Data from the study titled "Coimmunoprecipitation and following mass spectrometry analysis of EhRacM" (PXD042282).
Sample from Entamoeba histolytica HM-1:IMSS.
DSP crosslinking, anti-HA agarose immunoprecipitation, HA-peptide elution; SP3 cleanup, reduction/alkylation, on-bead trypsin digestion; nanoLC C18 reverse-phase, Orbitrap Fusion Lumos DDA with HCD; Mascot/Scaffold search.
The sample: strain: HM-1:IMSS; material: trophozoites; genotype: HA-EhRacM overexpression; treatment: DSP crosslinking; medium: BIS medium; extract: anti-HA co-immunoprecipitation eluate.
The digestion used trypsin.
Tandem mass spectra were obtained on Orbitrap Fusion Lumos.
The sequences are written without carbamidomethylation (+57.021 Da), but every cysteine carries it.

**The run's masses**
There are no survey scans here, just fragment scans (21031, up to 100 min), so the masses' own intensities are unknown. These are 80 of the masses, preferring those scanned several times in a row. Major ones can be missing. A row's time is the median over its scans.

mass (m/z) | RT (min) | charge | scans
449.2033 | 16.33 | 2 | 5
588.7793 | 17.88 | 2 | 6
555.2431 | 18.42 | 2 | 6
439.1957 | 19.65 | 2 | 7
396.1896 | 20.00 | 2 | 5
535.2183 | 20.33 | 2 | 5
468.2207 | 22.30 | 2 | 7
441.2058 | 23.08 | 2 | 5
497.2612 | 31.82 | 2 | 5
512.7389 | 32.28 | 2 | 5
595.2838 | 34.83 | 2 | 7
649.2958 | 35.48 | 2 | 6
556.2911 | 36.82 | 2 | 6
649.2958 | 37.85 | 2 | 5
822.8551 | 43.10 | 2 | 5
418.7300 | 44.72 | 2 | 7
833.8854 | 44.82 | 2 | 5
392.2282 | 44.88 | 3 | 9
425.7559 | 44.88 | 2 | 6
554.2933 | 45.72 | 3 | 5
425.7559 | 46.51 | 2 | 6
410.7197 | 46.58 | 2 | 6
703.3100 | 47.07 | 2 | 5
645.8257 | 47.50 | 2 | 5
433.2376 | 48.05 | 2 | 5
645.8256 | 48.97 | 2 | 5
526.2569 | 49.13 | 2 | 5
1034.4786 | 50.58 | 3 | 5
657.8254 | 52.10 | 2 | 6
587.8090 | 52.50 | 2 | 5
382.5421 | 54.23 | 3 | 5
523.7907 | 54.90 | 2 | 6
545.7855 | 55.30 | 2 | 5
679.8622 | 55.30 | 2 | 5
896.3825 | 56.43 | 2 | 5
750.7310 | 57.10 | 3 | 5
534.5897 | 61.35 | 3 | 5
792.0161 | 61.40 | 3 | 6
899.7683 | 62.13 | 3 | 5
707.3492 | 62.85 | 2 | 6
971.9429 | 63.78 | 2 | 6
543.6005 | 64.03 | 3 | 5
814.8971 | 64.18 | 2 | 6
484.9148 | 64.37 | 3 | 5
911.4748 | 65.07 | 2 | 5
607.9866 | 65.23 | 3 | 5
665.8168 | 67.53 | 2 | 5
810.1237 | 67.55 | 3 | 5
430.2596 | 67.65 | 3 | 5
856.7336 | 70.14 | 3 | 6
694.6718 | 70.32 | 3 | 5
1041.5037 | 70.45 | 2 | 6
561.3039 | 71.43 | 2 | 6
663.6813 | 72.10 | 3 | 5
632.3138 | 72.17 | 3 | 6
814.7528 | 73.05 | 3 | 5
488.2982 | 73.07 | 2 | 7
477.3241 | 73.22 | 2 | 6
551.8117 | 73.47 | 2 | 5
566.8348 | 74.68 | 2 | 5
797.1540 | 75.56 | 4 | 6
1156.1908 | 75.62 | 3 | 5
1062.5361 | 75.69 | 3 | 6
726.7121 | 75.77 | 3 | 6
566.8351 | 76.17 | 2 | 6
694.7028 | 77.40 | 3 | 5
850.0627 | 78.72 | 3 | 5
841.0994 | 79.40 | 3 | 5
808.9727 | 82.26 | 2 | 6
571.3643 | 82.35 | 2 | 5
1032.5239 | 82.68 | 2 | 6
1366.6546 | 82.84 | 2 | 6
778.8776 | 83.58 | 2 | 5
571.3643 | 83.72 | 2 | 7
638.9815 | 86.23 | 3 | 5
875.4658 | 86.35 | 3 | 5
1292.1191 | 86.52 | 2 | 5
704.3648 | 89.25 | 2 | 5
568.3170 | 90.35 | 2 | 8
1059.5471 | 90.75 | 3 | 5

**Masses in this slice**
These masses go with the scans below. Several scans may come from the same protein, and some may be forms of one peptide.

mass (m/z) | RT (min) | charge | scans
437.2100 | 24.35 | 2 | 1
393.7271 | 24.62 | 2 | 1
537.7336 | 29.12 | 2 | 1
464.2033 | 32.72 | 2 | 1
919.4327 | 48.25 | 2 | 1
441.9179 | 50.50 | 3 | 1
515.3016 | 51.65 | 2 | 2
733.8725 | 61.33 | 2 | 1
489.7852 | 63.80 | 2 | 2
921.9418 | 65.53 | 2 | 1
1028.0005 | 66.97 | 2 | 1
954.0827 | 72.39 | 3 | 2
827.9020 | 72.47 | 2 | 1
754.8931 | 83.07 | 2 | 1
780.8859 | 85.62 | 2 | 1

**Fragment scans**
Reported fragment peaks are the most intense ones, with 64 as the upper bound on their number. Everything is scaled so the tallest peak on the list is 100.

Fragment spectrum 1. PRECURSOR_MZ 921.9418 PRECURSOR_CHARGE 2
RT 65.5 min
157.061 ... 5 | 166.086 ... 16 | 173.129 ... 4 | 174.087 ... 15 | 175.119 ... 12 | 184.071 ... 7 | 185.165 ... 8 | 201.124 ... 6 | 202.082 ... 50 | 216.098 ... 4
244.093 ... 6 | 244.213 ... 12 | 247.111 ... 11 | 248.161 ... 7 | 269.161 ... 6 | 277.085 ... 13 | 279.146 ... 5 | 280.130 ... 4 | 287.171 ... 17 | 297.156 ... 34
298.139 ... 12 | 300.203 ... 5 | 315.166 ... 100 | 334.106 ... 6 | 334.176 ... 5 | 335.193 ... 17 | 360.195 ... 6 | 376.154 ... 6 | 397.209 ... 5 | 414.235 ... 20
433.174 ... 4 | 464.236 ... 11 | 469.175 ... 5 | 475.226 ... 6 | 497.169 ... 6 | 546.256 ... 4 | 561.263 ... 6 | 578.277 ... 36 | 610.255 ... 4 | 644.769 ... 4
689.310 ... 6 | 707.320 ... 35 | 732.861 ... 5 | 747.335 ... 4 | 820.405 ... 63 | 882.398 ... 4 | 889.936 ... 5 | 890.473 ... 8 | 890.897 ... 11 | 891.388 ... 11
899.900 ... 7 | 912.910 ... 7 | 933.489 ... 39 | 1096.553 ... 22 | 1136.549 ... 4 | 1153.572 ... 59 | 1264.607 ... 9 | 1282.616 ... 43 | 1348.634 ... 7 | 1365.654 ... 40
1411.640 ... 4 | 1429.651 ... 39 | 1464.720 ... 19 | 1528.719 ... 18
Likeliest peptide: NSLVM[+15.9949]EGYILENESTK (prob. 99%)
Peaks accounted for: int. SL-CO 173.129, a2 174.087, b2-H2O 184.071, int. SL 201.124, b2 202.082, int. EN-CO 216.098, int. EN 244.093, int. VM[+15.9949] 247.111, y2 248.161, int. M[+15.9949]E 277.085, a3 287.171, b3-H2O 297.156, b3-NH3 298.139, b3 315.166, int. M[+15.9949]EG 334.106, int. GYI 334.176, y3 335.193, int. LVM[+15.9949] 360.195, int. VM[+15.9949]E 376.154, b4-NH3 397.209, b4 414.235, int. VM[+15.9949]EG 433.174, y4 464.236, int. M[+15.9949]EGY 497.169, y5 578.277, y6-H2O 689.310, y6 707.320, b7 747.335, y7 820.405, y8 933.489, y9 1096.553, y10 1153.572, y11-H2O 1264.607, y11 1282.616, y12-CH4SO 1365.654, y12-H2O 1411.640, y12 1429.651, y13-CH4SO 1464.720, y13 1528.719

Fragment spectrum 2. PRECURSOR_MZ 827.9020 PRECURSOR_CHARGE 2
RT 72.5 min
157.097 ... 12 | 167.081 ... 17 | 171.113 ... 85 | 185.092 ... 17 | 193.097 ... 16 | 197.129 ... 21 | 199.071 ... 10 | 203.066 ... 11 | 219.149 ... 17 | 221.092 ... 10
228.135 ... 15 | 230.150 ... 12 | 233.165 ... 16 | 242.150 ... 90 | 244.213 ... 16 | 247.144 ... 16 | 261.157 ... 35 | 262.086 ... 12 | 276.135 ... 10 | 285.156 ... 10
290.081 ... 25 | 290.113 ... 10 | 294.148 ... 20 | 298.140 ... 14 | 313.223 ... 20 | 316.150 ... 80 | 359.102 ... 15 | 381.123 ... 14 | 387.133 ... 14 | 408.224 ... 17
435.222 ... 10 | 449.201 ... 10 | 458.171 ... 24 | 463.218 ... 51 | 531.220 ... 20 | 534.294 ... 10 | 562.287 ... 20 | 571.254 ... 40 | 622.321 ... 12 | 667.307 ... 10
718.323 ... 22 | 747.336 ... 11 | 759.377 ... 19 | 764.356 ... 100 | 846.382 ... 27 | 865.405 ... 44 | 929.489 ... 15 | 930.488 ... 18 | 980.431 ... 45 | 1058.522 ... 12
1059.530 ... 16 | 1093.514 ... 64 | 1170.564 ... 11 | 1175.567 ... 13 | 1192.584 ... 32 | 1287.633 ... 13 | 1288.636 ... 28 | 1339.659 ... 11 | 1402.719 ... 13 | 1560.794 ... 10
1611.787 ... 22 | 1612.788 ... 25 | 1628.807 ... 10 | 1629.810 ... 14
Likeliest peptide: SDIFVIDTPGFNDSK (prob. 99%)
Peaks accounted for: b2 203.066, b3-H2O 298.140, b3 316.150, a4 435.222, b4 463.218, int. PGFND 531.220, a5 534.294, b5 562.287, y6 667.307, y7-NH3 747.336, y7 764.356, y8 865.405, y9 980.431, y10 1093.514, y11-NH3 1175.567, b11 1192.584, y12 1339.659

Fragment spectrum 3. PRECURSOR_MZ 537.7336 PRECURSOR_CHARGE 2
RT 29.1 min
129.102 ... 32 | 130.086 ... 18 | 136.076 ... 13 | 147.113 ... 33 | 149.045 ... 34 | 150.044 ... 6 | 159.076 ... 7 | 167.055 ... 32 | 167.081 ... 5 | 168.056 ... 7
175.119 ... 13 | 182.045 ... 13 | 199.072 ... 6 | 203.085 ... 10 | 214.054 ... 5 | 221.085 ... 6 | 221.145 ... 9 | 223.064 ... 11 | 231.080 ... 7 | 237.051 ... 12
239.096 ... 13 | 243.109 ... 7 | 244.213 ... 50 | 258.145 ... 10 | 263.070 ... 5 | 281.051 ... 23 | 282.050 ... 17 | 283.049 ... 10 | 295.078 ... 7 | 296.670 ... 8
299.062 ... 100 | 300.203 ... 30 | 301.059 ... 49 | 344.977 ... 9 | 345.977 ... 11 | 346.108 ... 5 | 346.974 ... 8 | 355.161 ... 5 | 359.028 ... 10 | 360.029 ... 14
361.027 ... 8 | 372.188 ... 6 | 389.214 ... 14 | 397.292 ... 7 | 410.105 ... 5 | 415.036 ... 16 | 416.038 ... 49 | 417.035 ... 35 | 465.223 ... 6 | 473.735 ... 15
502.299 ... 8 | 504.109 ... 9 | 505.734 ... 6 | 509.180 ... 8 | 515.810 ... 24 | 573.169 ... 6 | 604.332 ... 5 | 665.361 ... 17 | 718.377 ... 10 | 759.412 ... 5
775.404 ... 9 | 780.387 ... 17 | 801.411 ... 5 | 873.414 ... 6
Likeliest peptide: M[+15.9949]M[+15.9949]DYINQK (prob. 99%)
Peaks accounted for: y1-H2O 129.102, y1-NH3 130.086, imm(Y) 136.076, y1 147.113, b2-CH4SO 231.080, y2-NH3 258.145, b2 295.078, b3-CH4SO 346.108, y3-NH3 372.188, y3 389.214, b3 410.105, y4 502.299, parent-CH4SO++ 505.734, b4 573.169, y5 665.361, y6 780.387

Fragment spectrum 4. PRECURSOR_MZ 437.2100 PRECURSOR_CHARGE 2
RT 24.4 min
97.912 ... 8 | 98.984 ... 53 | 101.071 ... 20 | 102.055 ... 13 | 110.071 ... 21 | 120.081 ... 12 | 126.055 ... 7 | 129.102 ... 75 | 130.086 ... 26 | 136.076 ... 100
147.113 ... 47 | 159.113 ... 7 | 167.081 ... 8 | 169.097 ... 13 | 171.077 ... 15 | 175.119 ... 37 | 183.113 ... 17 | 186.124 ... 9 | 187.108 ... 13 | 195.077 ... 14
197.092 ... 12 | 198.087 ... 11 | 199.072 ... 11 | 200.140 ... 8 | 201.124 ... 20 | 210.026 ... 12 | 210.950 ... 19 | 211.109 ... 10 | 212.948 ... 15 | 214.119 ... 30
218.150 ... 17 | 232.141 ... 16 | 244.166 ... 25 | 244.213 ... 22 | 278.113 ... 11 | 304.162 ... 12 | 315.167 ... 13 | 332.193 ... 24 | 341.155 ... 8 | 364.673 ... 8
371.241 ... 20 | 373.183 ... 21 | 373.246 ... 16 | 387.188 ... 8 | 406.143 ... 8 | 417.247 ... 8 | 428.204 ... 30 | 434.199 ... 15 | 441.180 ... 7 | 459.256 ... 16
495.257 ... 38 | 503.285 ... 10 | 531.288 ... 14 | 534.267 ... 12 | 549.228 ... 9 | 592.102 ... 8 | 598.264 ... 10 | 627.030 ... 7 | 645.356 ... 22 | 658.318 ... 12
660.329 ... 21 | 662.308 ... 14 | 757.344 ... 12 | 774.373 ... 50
Likeliest peptide: QSYYNAK (prob. 99%)
Peaks accounted for: a1 101.071, y1-H2O 129.102, y1-NH3 130.086, imm(Y) 136.076, y1 147.113, b2-H2O 198.087, b2-NH3 199.072, y2-H2O 200.140, y2-NH3 201.124, y2 218.150, y3-NH3 315.167, y3 332.193, y6++ 373.183, parent-H2O++ 428.204, int. YYN 441.180, y4 495.257, y5 658.318
Probably mixed in: VNENLER, charge 2, m/z 437.23; its peaks: y1 175.119, b2 214.119, y2 304.162, y3 417.247, y4 531.288, y5 660.329, y6 774.373

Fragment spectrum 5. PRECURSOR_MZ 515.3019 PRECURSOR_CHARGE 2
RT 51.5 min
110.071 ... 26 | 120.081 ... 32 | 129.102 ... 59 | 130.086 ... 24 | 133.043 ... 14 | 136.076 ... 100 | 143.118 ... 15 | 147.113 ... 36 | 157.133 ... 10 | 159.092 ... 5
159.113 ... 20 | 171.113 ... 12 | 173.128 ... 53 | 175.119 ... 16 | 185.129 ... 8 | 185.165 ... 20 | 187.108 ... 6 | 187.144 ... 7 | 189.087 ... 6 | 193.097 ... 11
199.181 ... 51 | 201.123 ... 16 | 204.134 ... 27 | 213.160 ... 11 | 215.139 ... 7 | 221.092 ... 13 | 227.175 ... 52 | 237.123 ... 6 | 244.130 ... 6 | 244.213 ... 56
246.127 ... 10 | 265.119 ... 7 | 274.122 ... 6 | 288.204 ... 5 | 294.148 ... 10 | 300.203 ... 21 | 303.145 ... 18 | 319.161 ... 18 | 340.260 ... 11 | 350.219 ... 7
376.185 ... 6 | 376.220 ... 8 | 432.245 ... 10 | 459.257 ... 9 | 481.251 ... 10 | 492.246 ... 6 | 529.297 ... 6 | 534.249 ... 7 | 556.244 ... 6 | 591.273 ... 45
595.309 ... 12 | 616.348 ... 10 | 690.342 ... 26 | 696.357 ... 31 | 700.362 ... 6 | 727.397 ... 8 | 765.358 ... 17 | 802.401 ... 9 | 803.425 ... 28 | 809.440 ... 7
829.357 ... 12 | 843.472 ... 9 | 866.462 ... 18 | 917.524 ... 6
Likeliest peptide: LLLVGGTGDGK (prob. 99%)
Peaks accounted for: y1-H2O 129.102, y1-NH3 130.086, y1 147.113, y2-NH3 187.108, a2 199.181, y2 204.134, b2 227.175, y3 319.161, b3 340.260, y4 376.185, y6 534.249, y7 591.273, y8 690.342, y9 803.425

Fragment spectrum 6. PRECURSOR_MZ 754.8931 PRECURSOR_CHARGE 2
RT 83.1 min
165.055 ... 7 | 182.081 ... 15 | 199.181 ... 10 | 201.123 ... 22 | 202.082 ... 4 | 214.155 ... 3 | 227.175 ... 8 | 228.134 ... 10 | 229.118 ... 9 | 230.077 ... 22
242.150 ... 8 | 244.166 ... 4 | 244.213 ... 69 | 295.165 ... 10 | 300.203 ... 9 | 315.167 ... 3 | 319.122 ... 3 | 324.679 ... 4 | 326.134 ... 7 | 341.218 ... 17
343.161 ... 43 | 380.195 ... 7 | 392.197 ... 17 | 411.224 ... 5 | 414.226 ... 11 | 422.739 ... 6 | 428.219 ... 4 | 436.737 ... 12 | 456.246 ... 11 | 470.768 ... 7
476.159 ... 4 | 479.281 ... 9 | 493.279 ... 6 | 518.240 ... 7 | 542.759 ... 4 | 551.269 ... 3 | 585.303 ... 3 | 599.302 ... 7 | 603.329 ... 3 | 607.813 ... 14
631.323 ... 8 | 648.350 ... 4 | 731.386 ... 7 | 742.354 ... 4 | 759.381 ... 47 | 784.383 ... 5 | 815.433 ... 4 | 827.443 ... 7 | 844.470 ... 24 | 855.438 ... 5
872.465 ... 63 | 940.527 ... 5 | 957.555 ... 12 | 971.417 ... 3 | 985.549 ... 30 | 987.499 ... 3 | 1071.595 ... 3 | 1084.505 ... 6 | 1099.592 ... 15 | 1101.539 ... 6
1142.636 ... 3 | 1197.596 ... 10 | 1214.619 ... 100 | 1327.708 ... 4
Likeliest peptide: unassigned

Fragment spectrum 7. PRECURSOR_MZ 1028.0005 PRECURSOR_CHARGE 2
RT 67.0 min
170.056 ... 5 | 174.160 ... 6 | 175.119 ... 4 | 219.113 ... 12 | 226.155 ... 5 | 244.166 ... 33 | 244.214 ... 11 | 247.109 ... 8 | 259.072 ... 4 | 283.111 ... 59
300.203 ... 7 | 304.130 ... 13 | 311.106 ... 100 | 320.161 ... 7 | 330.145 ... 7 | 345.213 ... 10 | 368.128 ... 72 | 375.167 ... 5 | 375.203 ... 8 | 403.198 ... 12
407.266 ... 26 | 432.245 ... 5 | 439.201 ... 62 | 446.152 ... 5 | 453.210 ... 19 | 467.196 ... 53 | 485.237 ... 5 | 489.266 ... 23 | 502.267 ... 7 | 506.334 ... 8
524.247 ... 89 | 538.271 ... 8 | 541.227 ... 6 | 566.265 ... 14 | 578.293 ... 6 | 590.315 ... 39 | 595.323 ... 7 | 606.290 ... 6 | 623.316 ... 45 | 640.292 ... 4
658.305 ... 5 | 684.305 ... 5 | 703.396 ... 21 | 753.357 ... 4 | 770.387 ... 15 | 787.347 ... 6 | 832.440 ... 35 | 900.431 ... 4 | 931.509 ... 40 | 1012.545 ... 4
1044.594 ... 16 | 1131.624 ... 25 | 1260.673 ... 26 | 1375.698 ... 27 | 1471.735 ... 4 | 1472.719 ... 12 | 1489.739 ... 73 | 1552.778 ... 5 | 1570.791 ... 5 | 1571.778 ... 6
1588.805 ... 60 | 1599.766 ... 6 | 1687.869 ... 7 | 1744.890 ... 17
Likeliest peptide: M[+15.9949]YGVVNDESIVEITGSTPK (prob. 99%)
Peaks accounted for: y2-H2O 226.155, y2 244.166, b2-CH4SO 247.109, a2 283.111, b3-CH4SO 304.130, b2 311.106, int. YGV 320.161, y3 345.213, b3 368.128, b4-CH4SO 403.198, y4 432.245, a4 439.201, int. NDES 446.152, b4 467.196, y5 489.266, b5-CH4SO 502.267, a5 538.271, b5 566.265, y6 590.315, y7 703.396, y8 832.440, y9 931.509, y10 1044.594, y11 1131.624, y12 1260.673, y13 1375.698, y14-H2O 1471.735, y14-NH3 1472.719, y14 1489.739, y15-H2O 1570.791, y15-NH3 1571.778, y15 1588.805, y16 1687.869, y17 1744.890

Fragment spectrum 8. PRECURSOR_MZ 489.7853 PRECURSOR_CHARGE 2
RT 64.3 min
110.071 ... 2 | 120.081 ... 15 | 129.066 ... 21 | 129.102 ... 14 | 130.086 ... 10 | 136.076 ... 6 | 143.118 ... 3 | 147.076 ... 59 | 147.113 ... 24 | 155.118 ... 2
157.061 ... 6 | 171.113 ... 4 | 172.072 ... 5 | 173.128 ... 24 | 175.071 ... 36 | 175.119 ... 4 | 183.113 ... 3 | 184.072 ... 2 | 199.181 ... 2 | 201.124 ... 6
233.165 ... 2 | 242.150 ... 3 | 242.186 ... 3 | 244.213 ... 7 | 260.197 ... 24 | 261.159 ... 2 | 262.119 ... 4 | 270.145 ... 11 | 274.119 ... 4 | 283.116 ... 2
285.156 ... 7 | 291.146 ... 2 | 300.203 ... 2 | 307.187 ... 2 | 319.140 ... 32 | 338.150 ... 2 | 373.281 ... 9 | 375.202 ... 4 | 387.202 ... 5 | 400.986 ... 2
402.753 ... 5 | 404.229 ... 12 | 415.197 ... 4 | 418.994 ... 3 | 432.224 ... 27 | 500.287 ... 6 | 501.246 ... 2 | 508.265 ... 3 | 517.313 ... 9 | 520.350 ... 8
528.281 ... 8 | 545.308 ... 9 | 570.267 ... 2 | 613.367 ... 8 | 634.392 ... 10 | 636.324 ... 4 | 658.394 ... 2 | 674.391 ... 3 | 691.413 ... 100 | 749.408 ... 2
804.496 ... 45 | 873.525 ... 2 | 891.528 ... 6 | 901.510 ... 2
Likeliest peptide: SSLGNFILK (prob. 99%)
Peaks accounted for: imm(F) 120.081, y1-H2O 129.102, y1-NH3 130.086, int. LG-CO 143.118, a2 147.076, y1 147.113, b2-H2O 157.061, int. LG 171.113, int. GN 172.072, int. SL-CO 173.128, b2 175.071, int. SL-H2O 183.113, int. SL 201.124, int. FI-CO 233.165, y2-H2O 242.186, y2 260.197, int. FI 261.159, int. NF 262.119, b3-H2O 270.145, int. LGN 285.156, int. GNF 319.140, y3 373.281, int. NFI 375.202, y7++ 402.753, int. LGNF 432.224, y4 520.350, y5 634.392, y6-NH3 674.391, y6 691.413, y7 804.496, y8-H2O 873.525, y8 891.528

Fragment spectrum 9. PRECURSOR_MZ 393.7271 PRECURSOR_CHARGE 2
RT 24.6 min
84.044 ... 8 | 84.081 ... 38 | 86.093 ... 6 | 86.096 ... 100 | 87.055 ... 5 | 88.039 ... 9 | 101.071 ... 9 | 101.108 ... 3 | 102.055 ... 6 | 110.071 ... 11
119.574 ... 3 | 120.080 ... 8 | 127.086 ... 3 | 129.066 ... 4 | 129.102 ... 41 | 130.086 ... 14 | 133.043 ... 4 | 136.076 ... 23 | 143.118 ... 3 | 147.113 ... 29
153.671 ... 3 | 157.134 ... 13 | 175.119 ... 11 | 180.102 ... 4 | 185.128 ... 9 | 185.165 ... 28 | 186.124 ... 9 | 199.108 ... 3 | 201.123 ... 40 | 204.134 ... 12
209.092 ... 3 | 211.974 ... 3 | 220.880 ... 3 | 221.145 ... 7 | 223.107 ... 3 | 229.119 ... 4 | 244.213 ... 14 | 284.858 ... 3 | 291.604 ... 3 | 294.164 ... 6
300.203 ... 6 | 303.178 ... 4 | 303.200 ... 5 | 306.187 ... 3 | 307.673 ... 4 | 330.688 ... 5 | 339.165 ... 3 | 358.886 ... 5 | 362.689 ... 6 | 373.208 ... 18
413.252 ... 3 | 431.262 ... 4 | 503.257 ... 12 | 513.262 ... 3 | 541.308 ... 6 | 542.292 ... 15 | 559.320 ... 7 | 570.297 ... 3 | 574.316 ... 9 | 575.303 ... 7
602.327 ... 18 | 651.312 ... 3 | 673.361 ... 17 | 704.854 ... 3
Likeliest peptide: IAVAEQR (prob. 95%)
Peaks accounted for: imm(E-H2O) 84.044, imm(L/I) 86.096, imm(Q) 101.071, imm(E) 102.055, a2 157.134, y1 175.119, b2 185.128, y2 303.178, y4 503.257, y5 602.327, y6 673.361

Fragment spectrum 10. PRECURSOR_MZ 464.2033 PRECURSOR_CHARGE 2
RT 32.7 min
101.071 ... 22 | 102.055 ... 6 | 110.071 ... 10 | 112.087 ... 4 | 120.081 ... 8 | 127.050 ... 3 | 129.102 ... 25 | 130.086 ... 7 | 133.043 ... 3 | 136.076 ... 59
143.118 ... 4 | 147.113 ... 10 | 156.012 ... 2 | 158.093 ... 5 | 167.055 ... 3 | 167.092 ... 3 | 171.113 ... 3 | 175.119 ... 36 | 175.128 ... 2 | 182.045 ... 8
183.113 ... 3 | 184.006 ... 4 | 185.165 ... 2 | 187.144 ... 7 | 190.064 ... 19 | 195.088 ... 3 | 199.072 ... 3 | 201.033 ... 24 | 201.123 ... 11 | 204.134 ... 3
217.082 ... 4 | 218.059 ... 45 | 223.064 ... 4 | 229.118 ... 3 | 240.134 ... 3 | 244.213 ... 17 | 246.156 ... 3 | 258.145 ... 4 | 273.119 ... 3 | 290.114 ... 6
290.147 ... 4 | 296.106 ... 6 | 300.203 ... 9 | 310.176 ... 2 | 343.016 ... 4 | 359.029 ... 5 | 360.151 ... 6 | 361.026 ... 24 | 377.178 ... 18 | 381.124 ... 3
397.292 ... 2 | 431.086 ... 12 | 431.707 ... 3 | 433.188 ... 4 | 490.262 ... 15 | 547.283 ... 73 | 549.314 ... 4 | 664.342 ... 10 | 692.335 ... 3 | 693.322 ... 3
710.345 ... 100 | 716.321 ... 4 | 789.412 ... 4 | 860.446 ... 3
Likeliest peptide: GCYGISDR (prob. 99%)
Peaks accounted for: imm(R-NH3) 112.087, imm(C(cam)) 133.043, imm(Y) 136.076, int. GI-CO 143.118, y1-NH3 158.093, int. GI 171.113, y1 175.119, int. IS-H2O 183.113, a2 190.064, int. IS 201.123, b2 218.059, int. GIS-H2O 240.134, int. GIS 258.145, y2-NH3 273.119, y2 290.147, y3-NH3 360.151, y3 377.178, b3 381.124, y4 490.262, y5 547.283, y6-H2O 692.335, y6-NH3 693.322, y6 710.345

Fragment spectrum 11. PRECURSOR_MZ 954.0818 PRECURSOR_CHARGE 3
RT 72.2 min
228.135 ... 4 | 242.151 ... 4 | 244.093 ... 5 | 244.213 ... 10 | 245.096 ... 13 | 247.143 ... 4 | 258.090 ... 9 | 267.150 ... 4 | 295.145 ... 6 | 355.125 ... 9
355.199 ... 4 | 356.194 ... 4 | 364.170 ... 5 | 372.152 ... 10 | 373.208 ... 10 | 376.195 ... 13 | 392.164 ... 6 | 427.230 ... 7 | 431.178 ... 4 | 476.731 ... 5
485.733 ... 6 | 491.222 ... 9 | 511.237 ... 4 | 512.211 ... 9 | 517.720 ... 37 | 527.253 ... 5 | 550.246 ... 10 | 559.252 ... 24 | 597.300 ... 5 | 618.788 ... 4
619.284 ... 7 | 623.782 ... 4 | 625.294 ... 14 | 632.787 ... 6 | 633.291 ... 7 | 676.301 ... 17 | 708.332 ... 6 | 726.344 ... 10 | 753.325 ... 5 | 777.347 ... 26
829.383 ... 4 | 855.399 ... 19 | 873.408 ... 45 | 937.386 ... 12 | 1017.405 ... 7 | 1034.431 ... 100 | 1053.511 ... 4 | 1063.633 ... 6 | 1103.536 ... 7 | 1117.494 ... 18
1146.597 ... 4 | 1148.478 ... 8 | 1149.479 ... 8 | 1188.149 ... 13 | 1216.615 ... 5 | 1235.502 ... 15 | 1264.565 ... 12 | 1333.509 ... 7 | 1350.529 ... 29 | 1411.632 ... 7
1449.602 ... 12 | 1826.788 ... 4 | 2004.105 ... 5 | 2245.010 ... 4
Likeliest peptide: TGSEHITFPM[+15.9949]FFVDSNPCTGQDNSR (prob. 99%)
Peaks accounted for: int. QD 244.093, int. PM[+15.9949] 245.096, int. FV 247.143, int. PC 258.090, int. FF-CO 267.150, int. FF 295.145, y3 376.195, int. FPM[+15.9949] 392.164, b9-H2O++ 476.731, b9++ 485.733, y4 491.222, b5 512.211, y9++ 517.720, b10-H2O++ 550.246, b10++ 559.252, a6 597.300, y5 619.284, b11-H2O++ 623.782, b6 625.294, b11++ 632.787, b11++ 13C 633.291, y6 676.301, b7-H2O 708.332, b7 726.344, int. PM[+15.9949]FFVD 753.325, y7 777.347, b8-H2O 855.399, b8 873.408, y8 937.386, y9-NH3 1017.405, y9 1034.431, b10 1117.494, y10 1148.478, y10 13C 1149.479, y11 1235.502, b11 1264.565, y12-NH3 1333.509, y12 1350.529, b12 1411.632, y13 1449.602, b16 1826.788

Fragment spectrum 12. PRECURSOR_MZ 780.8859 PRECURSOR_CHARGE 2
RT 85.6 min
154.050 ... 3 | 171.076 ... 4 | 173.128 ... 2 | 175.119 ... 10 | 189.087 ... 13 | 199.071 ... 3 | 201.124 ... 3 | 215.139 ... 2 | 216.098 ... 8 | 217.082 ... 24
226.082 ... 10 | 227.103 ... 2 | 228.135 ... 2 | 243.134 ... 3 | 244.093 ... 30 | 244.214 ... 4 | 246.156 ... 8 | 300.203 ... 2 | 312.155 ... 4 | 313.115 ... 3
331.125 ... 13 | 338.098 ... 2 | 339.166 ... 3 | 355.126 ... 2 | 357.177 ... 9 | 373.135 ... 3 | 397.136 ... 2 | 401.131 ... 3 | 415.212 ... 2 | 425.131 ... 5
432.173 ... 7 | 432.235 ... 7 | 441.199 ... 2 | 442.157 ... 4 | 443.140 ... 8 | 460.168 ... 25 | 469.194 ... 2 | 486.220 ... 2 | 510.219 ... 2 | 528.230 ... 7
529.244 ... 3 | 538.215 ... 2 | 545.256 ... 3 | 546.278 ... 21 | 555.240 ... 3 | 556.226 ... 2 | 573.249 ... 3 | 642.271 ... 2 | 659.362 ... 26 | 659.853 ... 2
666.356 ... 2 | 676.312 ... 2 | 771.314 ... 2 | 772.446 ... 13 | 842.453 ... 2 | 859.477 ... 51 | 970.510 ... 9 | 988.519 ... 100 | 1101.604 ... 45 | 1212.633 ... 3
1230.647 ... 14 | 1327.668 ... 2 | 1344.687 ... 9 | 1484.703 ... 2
Likeliest peptide: SENEIESLLNWAR (prob. 99%)
Peaks accounted for: int. SL-CO 173.128, y1 175.119, a2 189.087, b2-H2O 199.071, int. SL 201.124, int. EI-CO 215.139, int. EN-CO 216.098, b2 217.082, int. EN-H2O 226.082, int. LN 228.135, int. EI 243.134, int. EN 244.093, y2 246.156, b3-H2O 313.115, b3 331.125, int. NEI-H2O 339.166, int. ENE-H2O 355.126, int. NEI 357.177, int. ENE 373.135, y3-NH3 415.212, a4 432.173, y3 432.235, b4-H2O 442.157, b4-NH3 443.140, b4 460.168, int. ENEI 486.220, a5 545.256, y4 546.278, b5-H2O 555.240, b5-NH3 556.226, b5 573.249, y5 659.362, b7-H2O 771.314, y6 772.446, y7-NH3 842.453, y7 859.477, y8-H2O 970.510, y8 988.519, y9 1101.604, y10-H2O 1212.633, y10 1230.647, y11-NH3 1327.668, y11 1344.687

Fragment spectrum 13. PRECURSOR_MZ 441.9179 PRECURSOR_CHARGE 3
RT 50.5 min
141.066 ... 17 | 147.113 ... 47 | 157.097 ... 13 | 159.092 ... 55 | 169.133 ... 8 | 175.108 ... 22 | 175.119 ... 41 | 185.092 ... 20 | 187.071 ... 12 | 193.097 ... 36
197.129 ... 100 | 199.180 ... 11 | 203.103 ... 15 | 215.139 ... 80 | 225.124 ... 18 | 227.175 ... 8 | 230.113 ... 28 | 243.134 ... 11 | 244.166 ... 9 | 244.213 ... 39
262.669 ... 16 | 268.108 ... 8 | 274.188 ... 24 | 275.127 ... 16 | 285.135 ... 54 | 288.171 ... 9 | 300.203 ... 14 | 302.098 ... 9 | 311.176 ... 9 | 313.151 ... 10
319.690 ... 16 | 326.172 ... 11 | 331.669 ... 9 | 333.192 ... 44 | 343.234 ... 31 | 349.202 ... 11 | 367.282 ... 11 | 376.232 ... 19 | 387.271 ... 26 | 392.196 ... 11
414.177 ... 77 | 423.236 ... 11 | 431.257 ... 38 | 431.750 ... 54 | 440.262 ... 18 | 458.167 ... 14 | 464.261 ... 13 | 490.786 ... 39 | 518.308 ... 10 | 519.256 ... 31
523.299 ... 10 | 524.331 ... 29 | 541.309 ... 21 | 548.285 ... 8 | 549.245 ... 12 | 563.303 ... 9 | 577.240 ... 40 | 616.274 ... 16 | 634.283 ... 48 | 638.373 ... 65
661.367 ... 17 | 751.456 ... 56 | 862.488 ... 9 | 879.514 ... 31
Likeliest peptide: ELTTQINHLVR (prob. 99%)
Peaks accounted for: y1 175.119, a2 215.139, b2-H2O 225.124, b2 243.134, y4++ 262.669, y2 274.188, y5-NH3++ 311.176, y5++ 319.690, b3-H2O 326.172, y6++ 376.232, y3 387.271, y7-NH3++ 431.750, y7++ 440.262, int. NHLV 464.261, y8++ 490.786, y4 524.331, y9++ 541.309, y5 638.373, y6 751.456, y7-NH3 862.488, y7 879.514
Probably mixed in: FHEYIDGEWK, charge 3, m/z 441.87; its peaks: y1 147.113, b2 285.135, y2 333.192, b3 414.177, y4 519.256, b4 577.240, y5 634.283

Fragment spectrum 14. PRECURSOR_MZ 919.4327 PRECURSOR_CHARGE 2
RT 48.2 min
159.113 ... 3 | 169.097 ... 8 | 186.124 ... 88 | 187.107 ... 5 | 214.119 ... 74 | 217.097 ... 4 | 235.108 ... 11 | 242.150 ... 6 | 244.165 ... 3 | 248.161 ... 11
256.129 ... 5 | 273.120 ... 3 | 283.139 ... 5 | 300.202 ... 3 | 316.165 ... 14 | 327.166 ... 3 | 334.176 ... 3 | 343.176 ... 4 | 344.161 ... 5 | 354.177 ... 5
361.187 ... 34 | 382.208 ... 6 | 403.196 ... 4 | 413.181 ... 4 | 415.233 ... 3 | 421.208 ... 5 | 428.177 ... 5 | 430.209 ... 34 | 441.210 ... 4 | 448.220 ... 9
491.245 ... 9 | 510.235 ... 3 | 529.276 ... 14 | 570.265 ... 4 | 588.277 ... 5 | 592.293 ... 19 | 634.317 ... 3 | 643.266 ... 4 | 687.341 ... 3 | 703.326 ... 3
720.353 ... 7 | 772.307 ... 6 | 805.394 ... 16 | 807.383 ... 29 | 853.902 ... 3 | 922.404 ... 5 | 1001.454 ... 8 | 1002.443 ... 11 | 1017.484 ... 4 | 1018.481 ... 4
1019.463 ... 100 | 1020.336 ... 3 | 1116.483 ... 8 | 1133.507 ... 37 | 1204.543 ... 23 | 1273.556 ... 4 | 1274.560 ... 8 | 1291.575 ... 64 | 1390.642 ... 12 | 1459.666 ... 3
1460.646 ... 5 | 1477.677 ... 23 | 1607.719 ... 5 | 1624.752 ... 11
Likeliest peptide: NVFSVSANPDSQTNETK (prob. 99%)
Peaks accounted for: int. SV-CO 159.113, int. SV-H2O 169.097, a2 186.124, int. SV 187.107, b2 214.119, int. FS-H2O 217.097, int. FS 235.108, y2 248.161, int. SAN 273.120, int. ANP 283.139, int. VFS-H2O 316.165, int. VFS 334.176, b3-H2O 343.176, b3-NH3 344.161, b3 361.187, int. FSVS 421.208, int. PDSQ 428.177, b4-H2O 430.209, b4 448.220, y4 491.245, y9++ 510.235, b5-H2O 529.276, y5 592.293, b6 634.317, int. PDSQTN 643.266, b7-H2O 687.341, y6-NH3 703.326, y6 720.353, y7 807.383, y16-NH3++ 853.902, y8 922.404, y9-H2O 1001.454, y9-NH3 1002.443, y9 1019.463, y10-NH3 1116.483, y10 1133.507, y11 1204.543, y12-H2O 1273.556, y12-NH3 1274.560, y12 1291.575, y13 1390.642, y14-H2O 1459.666, y14-NH3 1460.646, y14 1477.677, y15-NH3 1607.719, y15 1624.752

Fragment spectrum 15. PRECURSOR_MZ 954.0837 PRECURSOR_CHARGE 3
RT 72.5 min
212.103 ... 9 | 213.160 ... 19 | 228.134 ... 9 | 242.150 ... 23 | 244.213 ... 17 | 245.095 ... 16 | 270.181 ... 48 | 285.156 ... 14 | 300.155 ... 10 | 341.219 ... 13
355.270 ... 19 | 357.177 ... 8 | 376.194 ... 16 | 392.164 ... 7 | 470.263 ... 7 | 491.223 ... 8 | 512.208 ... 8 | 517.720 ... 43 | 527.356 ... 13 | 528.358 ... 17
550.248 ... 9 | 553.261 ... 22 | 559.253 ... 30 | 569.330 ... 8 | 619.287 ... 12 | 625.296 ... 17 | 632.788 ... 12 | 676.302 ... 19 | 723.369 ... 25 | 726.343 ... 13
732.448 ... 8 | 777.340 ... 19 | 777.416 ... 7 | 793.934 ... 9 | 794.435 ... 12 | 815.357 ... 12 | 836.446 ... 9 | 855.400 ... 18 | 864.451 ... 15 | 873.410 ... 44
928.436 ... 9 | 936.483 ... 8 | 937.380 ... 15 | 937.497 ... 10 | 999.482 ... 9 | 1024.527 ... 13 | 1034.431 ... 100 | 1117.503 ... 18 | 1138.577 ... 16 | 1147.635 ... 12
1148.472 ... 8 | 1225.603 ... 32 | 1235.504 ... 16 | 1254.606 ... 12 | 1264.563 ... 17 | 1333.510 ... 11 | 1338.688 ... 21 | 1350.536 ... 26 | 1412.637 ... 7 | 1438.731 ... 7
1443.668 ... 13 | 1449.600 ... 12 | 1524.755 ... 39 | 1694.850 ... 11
Same precursor as scan 11 and at about the same time. Shared peaks include scan 11's y7, y8, y9, y9++, y10, y11, y12 and y13.
Likeliest peptide: TGSEHITFPM[+15.9949]FFVDSNPCTGQDNSR (prob. 99%)
Peaks accounted for: int. NP 212.103, int. PM[+15.9949] 245.095, y3 376.194, int. FPM[+15.9949] 392.164, y4 491.223, b5 512.208, y9++ 517.720, b10-H2O++ 550.248, b10++ 559.253, y5 619.287, b6 625.296, b11++ 632.788, y6 676.302, b7 726.343, y7 777.340, b8-H2O 855.400, b8 873.410, y8 937.380, y9 1034.431, b10 1117.503, y10 1148.472, y11 1235.504, b11 1264.563, y12-NH3 1333.510, y12 1350.536, y13 1449.600
Probably mixed in: NAVNNTVSGFAQNVSDEIAIQNNM[+15.9949]HR, charge 3, m/z 953.79; its peaks: b3 285.156, y6 815.357, y7 928.436, y8 999.482, y12 1443.668

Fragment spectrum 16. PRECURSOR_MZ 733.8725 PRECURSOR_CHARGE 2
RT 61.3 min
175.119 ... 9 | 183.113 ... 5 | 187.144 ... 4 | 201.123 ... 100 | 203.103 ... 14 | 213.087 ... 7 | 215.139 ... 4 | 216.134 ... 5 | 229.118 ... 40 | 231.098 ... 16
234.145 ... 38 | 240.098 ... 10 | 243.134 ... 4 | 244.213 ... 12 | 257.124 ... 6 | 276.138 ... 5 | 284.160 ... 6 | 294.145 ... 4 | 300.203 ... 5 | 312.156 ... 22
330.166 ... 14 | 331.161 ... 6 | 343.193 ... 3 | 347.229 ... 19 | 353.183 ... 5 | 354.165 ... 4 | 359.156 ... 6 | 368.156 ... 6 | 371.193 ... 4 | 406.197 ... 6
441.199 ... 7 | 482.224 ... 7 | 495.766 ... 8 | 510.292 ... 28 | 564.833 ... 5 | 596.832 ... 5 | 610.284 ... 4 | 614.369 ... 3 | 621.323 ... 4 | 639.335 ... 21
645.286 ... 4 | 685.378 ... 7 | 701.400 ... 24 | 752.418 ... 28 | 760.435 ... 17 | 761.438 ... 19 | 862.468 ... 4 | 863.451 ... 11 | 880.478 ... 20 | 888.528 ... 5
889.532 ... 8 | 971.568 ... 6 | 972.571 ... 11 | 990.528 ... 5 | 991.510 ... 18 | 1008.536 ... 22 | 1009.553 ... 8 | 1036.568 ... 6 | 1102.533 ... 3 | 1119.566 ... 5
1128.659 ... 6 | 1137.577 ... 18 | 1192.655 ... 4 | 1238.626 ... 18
Likeliest peptide: DLTEQQLEYLSK (prob. 99%)
Peaks accounted for: int. LT-CO 187.144, a2 201.123, int. TE-CO 203.103, int. TE-H2O 213.087, int. LT 215.139, y2-H2O 216.134, b2 229.118, int. TE 231.098, y2 234.145, int. LE 243.134, int. QQ 257.124, b3-H2O 312.156, b3 330.166, y3 347.229, int. QLE-H2O 353.183, int. TEQ 359.156, int. QLE 371.193, int. LEY 406.197, b4-H2O 441.199, y8-H2O++ 495.766, y4 510.292, y5-H2O 621.323, y5 639.335, y6 752.418, y7-H2O 862.468, y7-NH3 863.451, y7 880.478, y8-H2O 990.528, y8-NH3 991.510, y8 1008.536, y9-H2O 1119.566, y9 1137.577, y10 1238.626

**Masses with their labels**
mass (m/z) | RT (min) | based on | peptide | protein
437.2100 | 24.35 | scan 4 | QSYYNAK | AIG1 family protein, putative (C4M288)
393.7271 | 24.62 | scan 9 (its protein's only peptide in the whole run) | IAVAEQR | Chromosome partition protein, putative (C4LWA4) (rests on one peptide)
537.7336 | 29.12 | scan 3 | M[+15.9949]M[+15.9949]DYINQK | AIG1 family protein, putative (C4M288)
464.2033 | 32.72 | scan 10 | GCYGISDR | AIG1 family protein, putative (C4M288)
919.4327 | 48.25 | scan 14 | NVFSVSANPDSQTNETK | AIG1 family protein, putative (C4M288)
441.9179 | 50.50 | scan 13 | ELTTQINHLVR | AIG1 family protein, putative (C4M288)
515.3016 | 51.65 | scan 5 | LLLVGGTGDGK | a variant or close relative of AIG1 family protein, putative (C4M288)
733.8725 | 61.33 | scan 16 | DLTEQQLEYLSK | Uncharacterized protein (C4M5F9)
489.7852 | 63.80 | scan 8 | SSLGNFILK | AIG1 family protein, putative (C4M288)
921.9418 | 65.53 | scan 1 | NSLVM[+15.9949]EGYILENESTK | Uncharacterized protein (C4M5F9)
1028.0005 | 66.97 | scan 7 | M[+15.9949]YGVVNDESIVEITGSTPK | Uncharacterized protein (C4M5F9)
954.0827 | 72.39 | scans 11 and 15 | TGSEHITFPM[+15.9949]FFVDSNPCTGQDNSR | AIG1 family protein, putative (C4M288)
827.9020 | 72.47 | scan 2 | SDIFVIDTPGFNDSK | AIG1 family protein, putative (C4M288)
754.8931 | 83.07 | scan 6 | unknown | -
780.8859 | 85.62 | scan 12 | SENEIESLLNWAR | AIG1 family protein, putative (C4M288)

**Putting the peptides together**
- Scans 1, 7 and 16: 3 peptides of Uncharacterized protein (EHI_036630, C4M5F9). These scans cover residues 34-52, 82-93 and 115-130 of its 153 residues.
- Scans 2, 3, 4, 5, 8, 10, 11, 12, 13, 14 and 15: 10 peptides of AIG1 family protein, putative (EHI_180390, C4M288) or of its close relatives.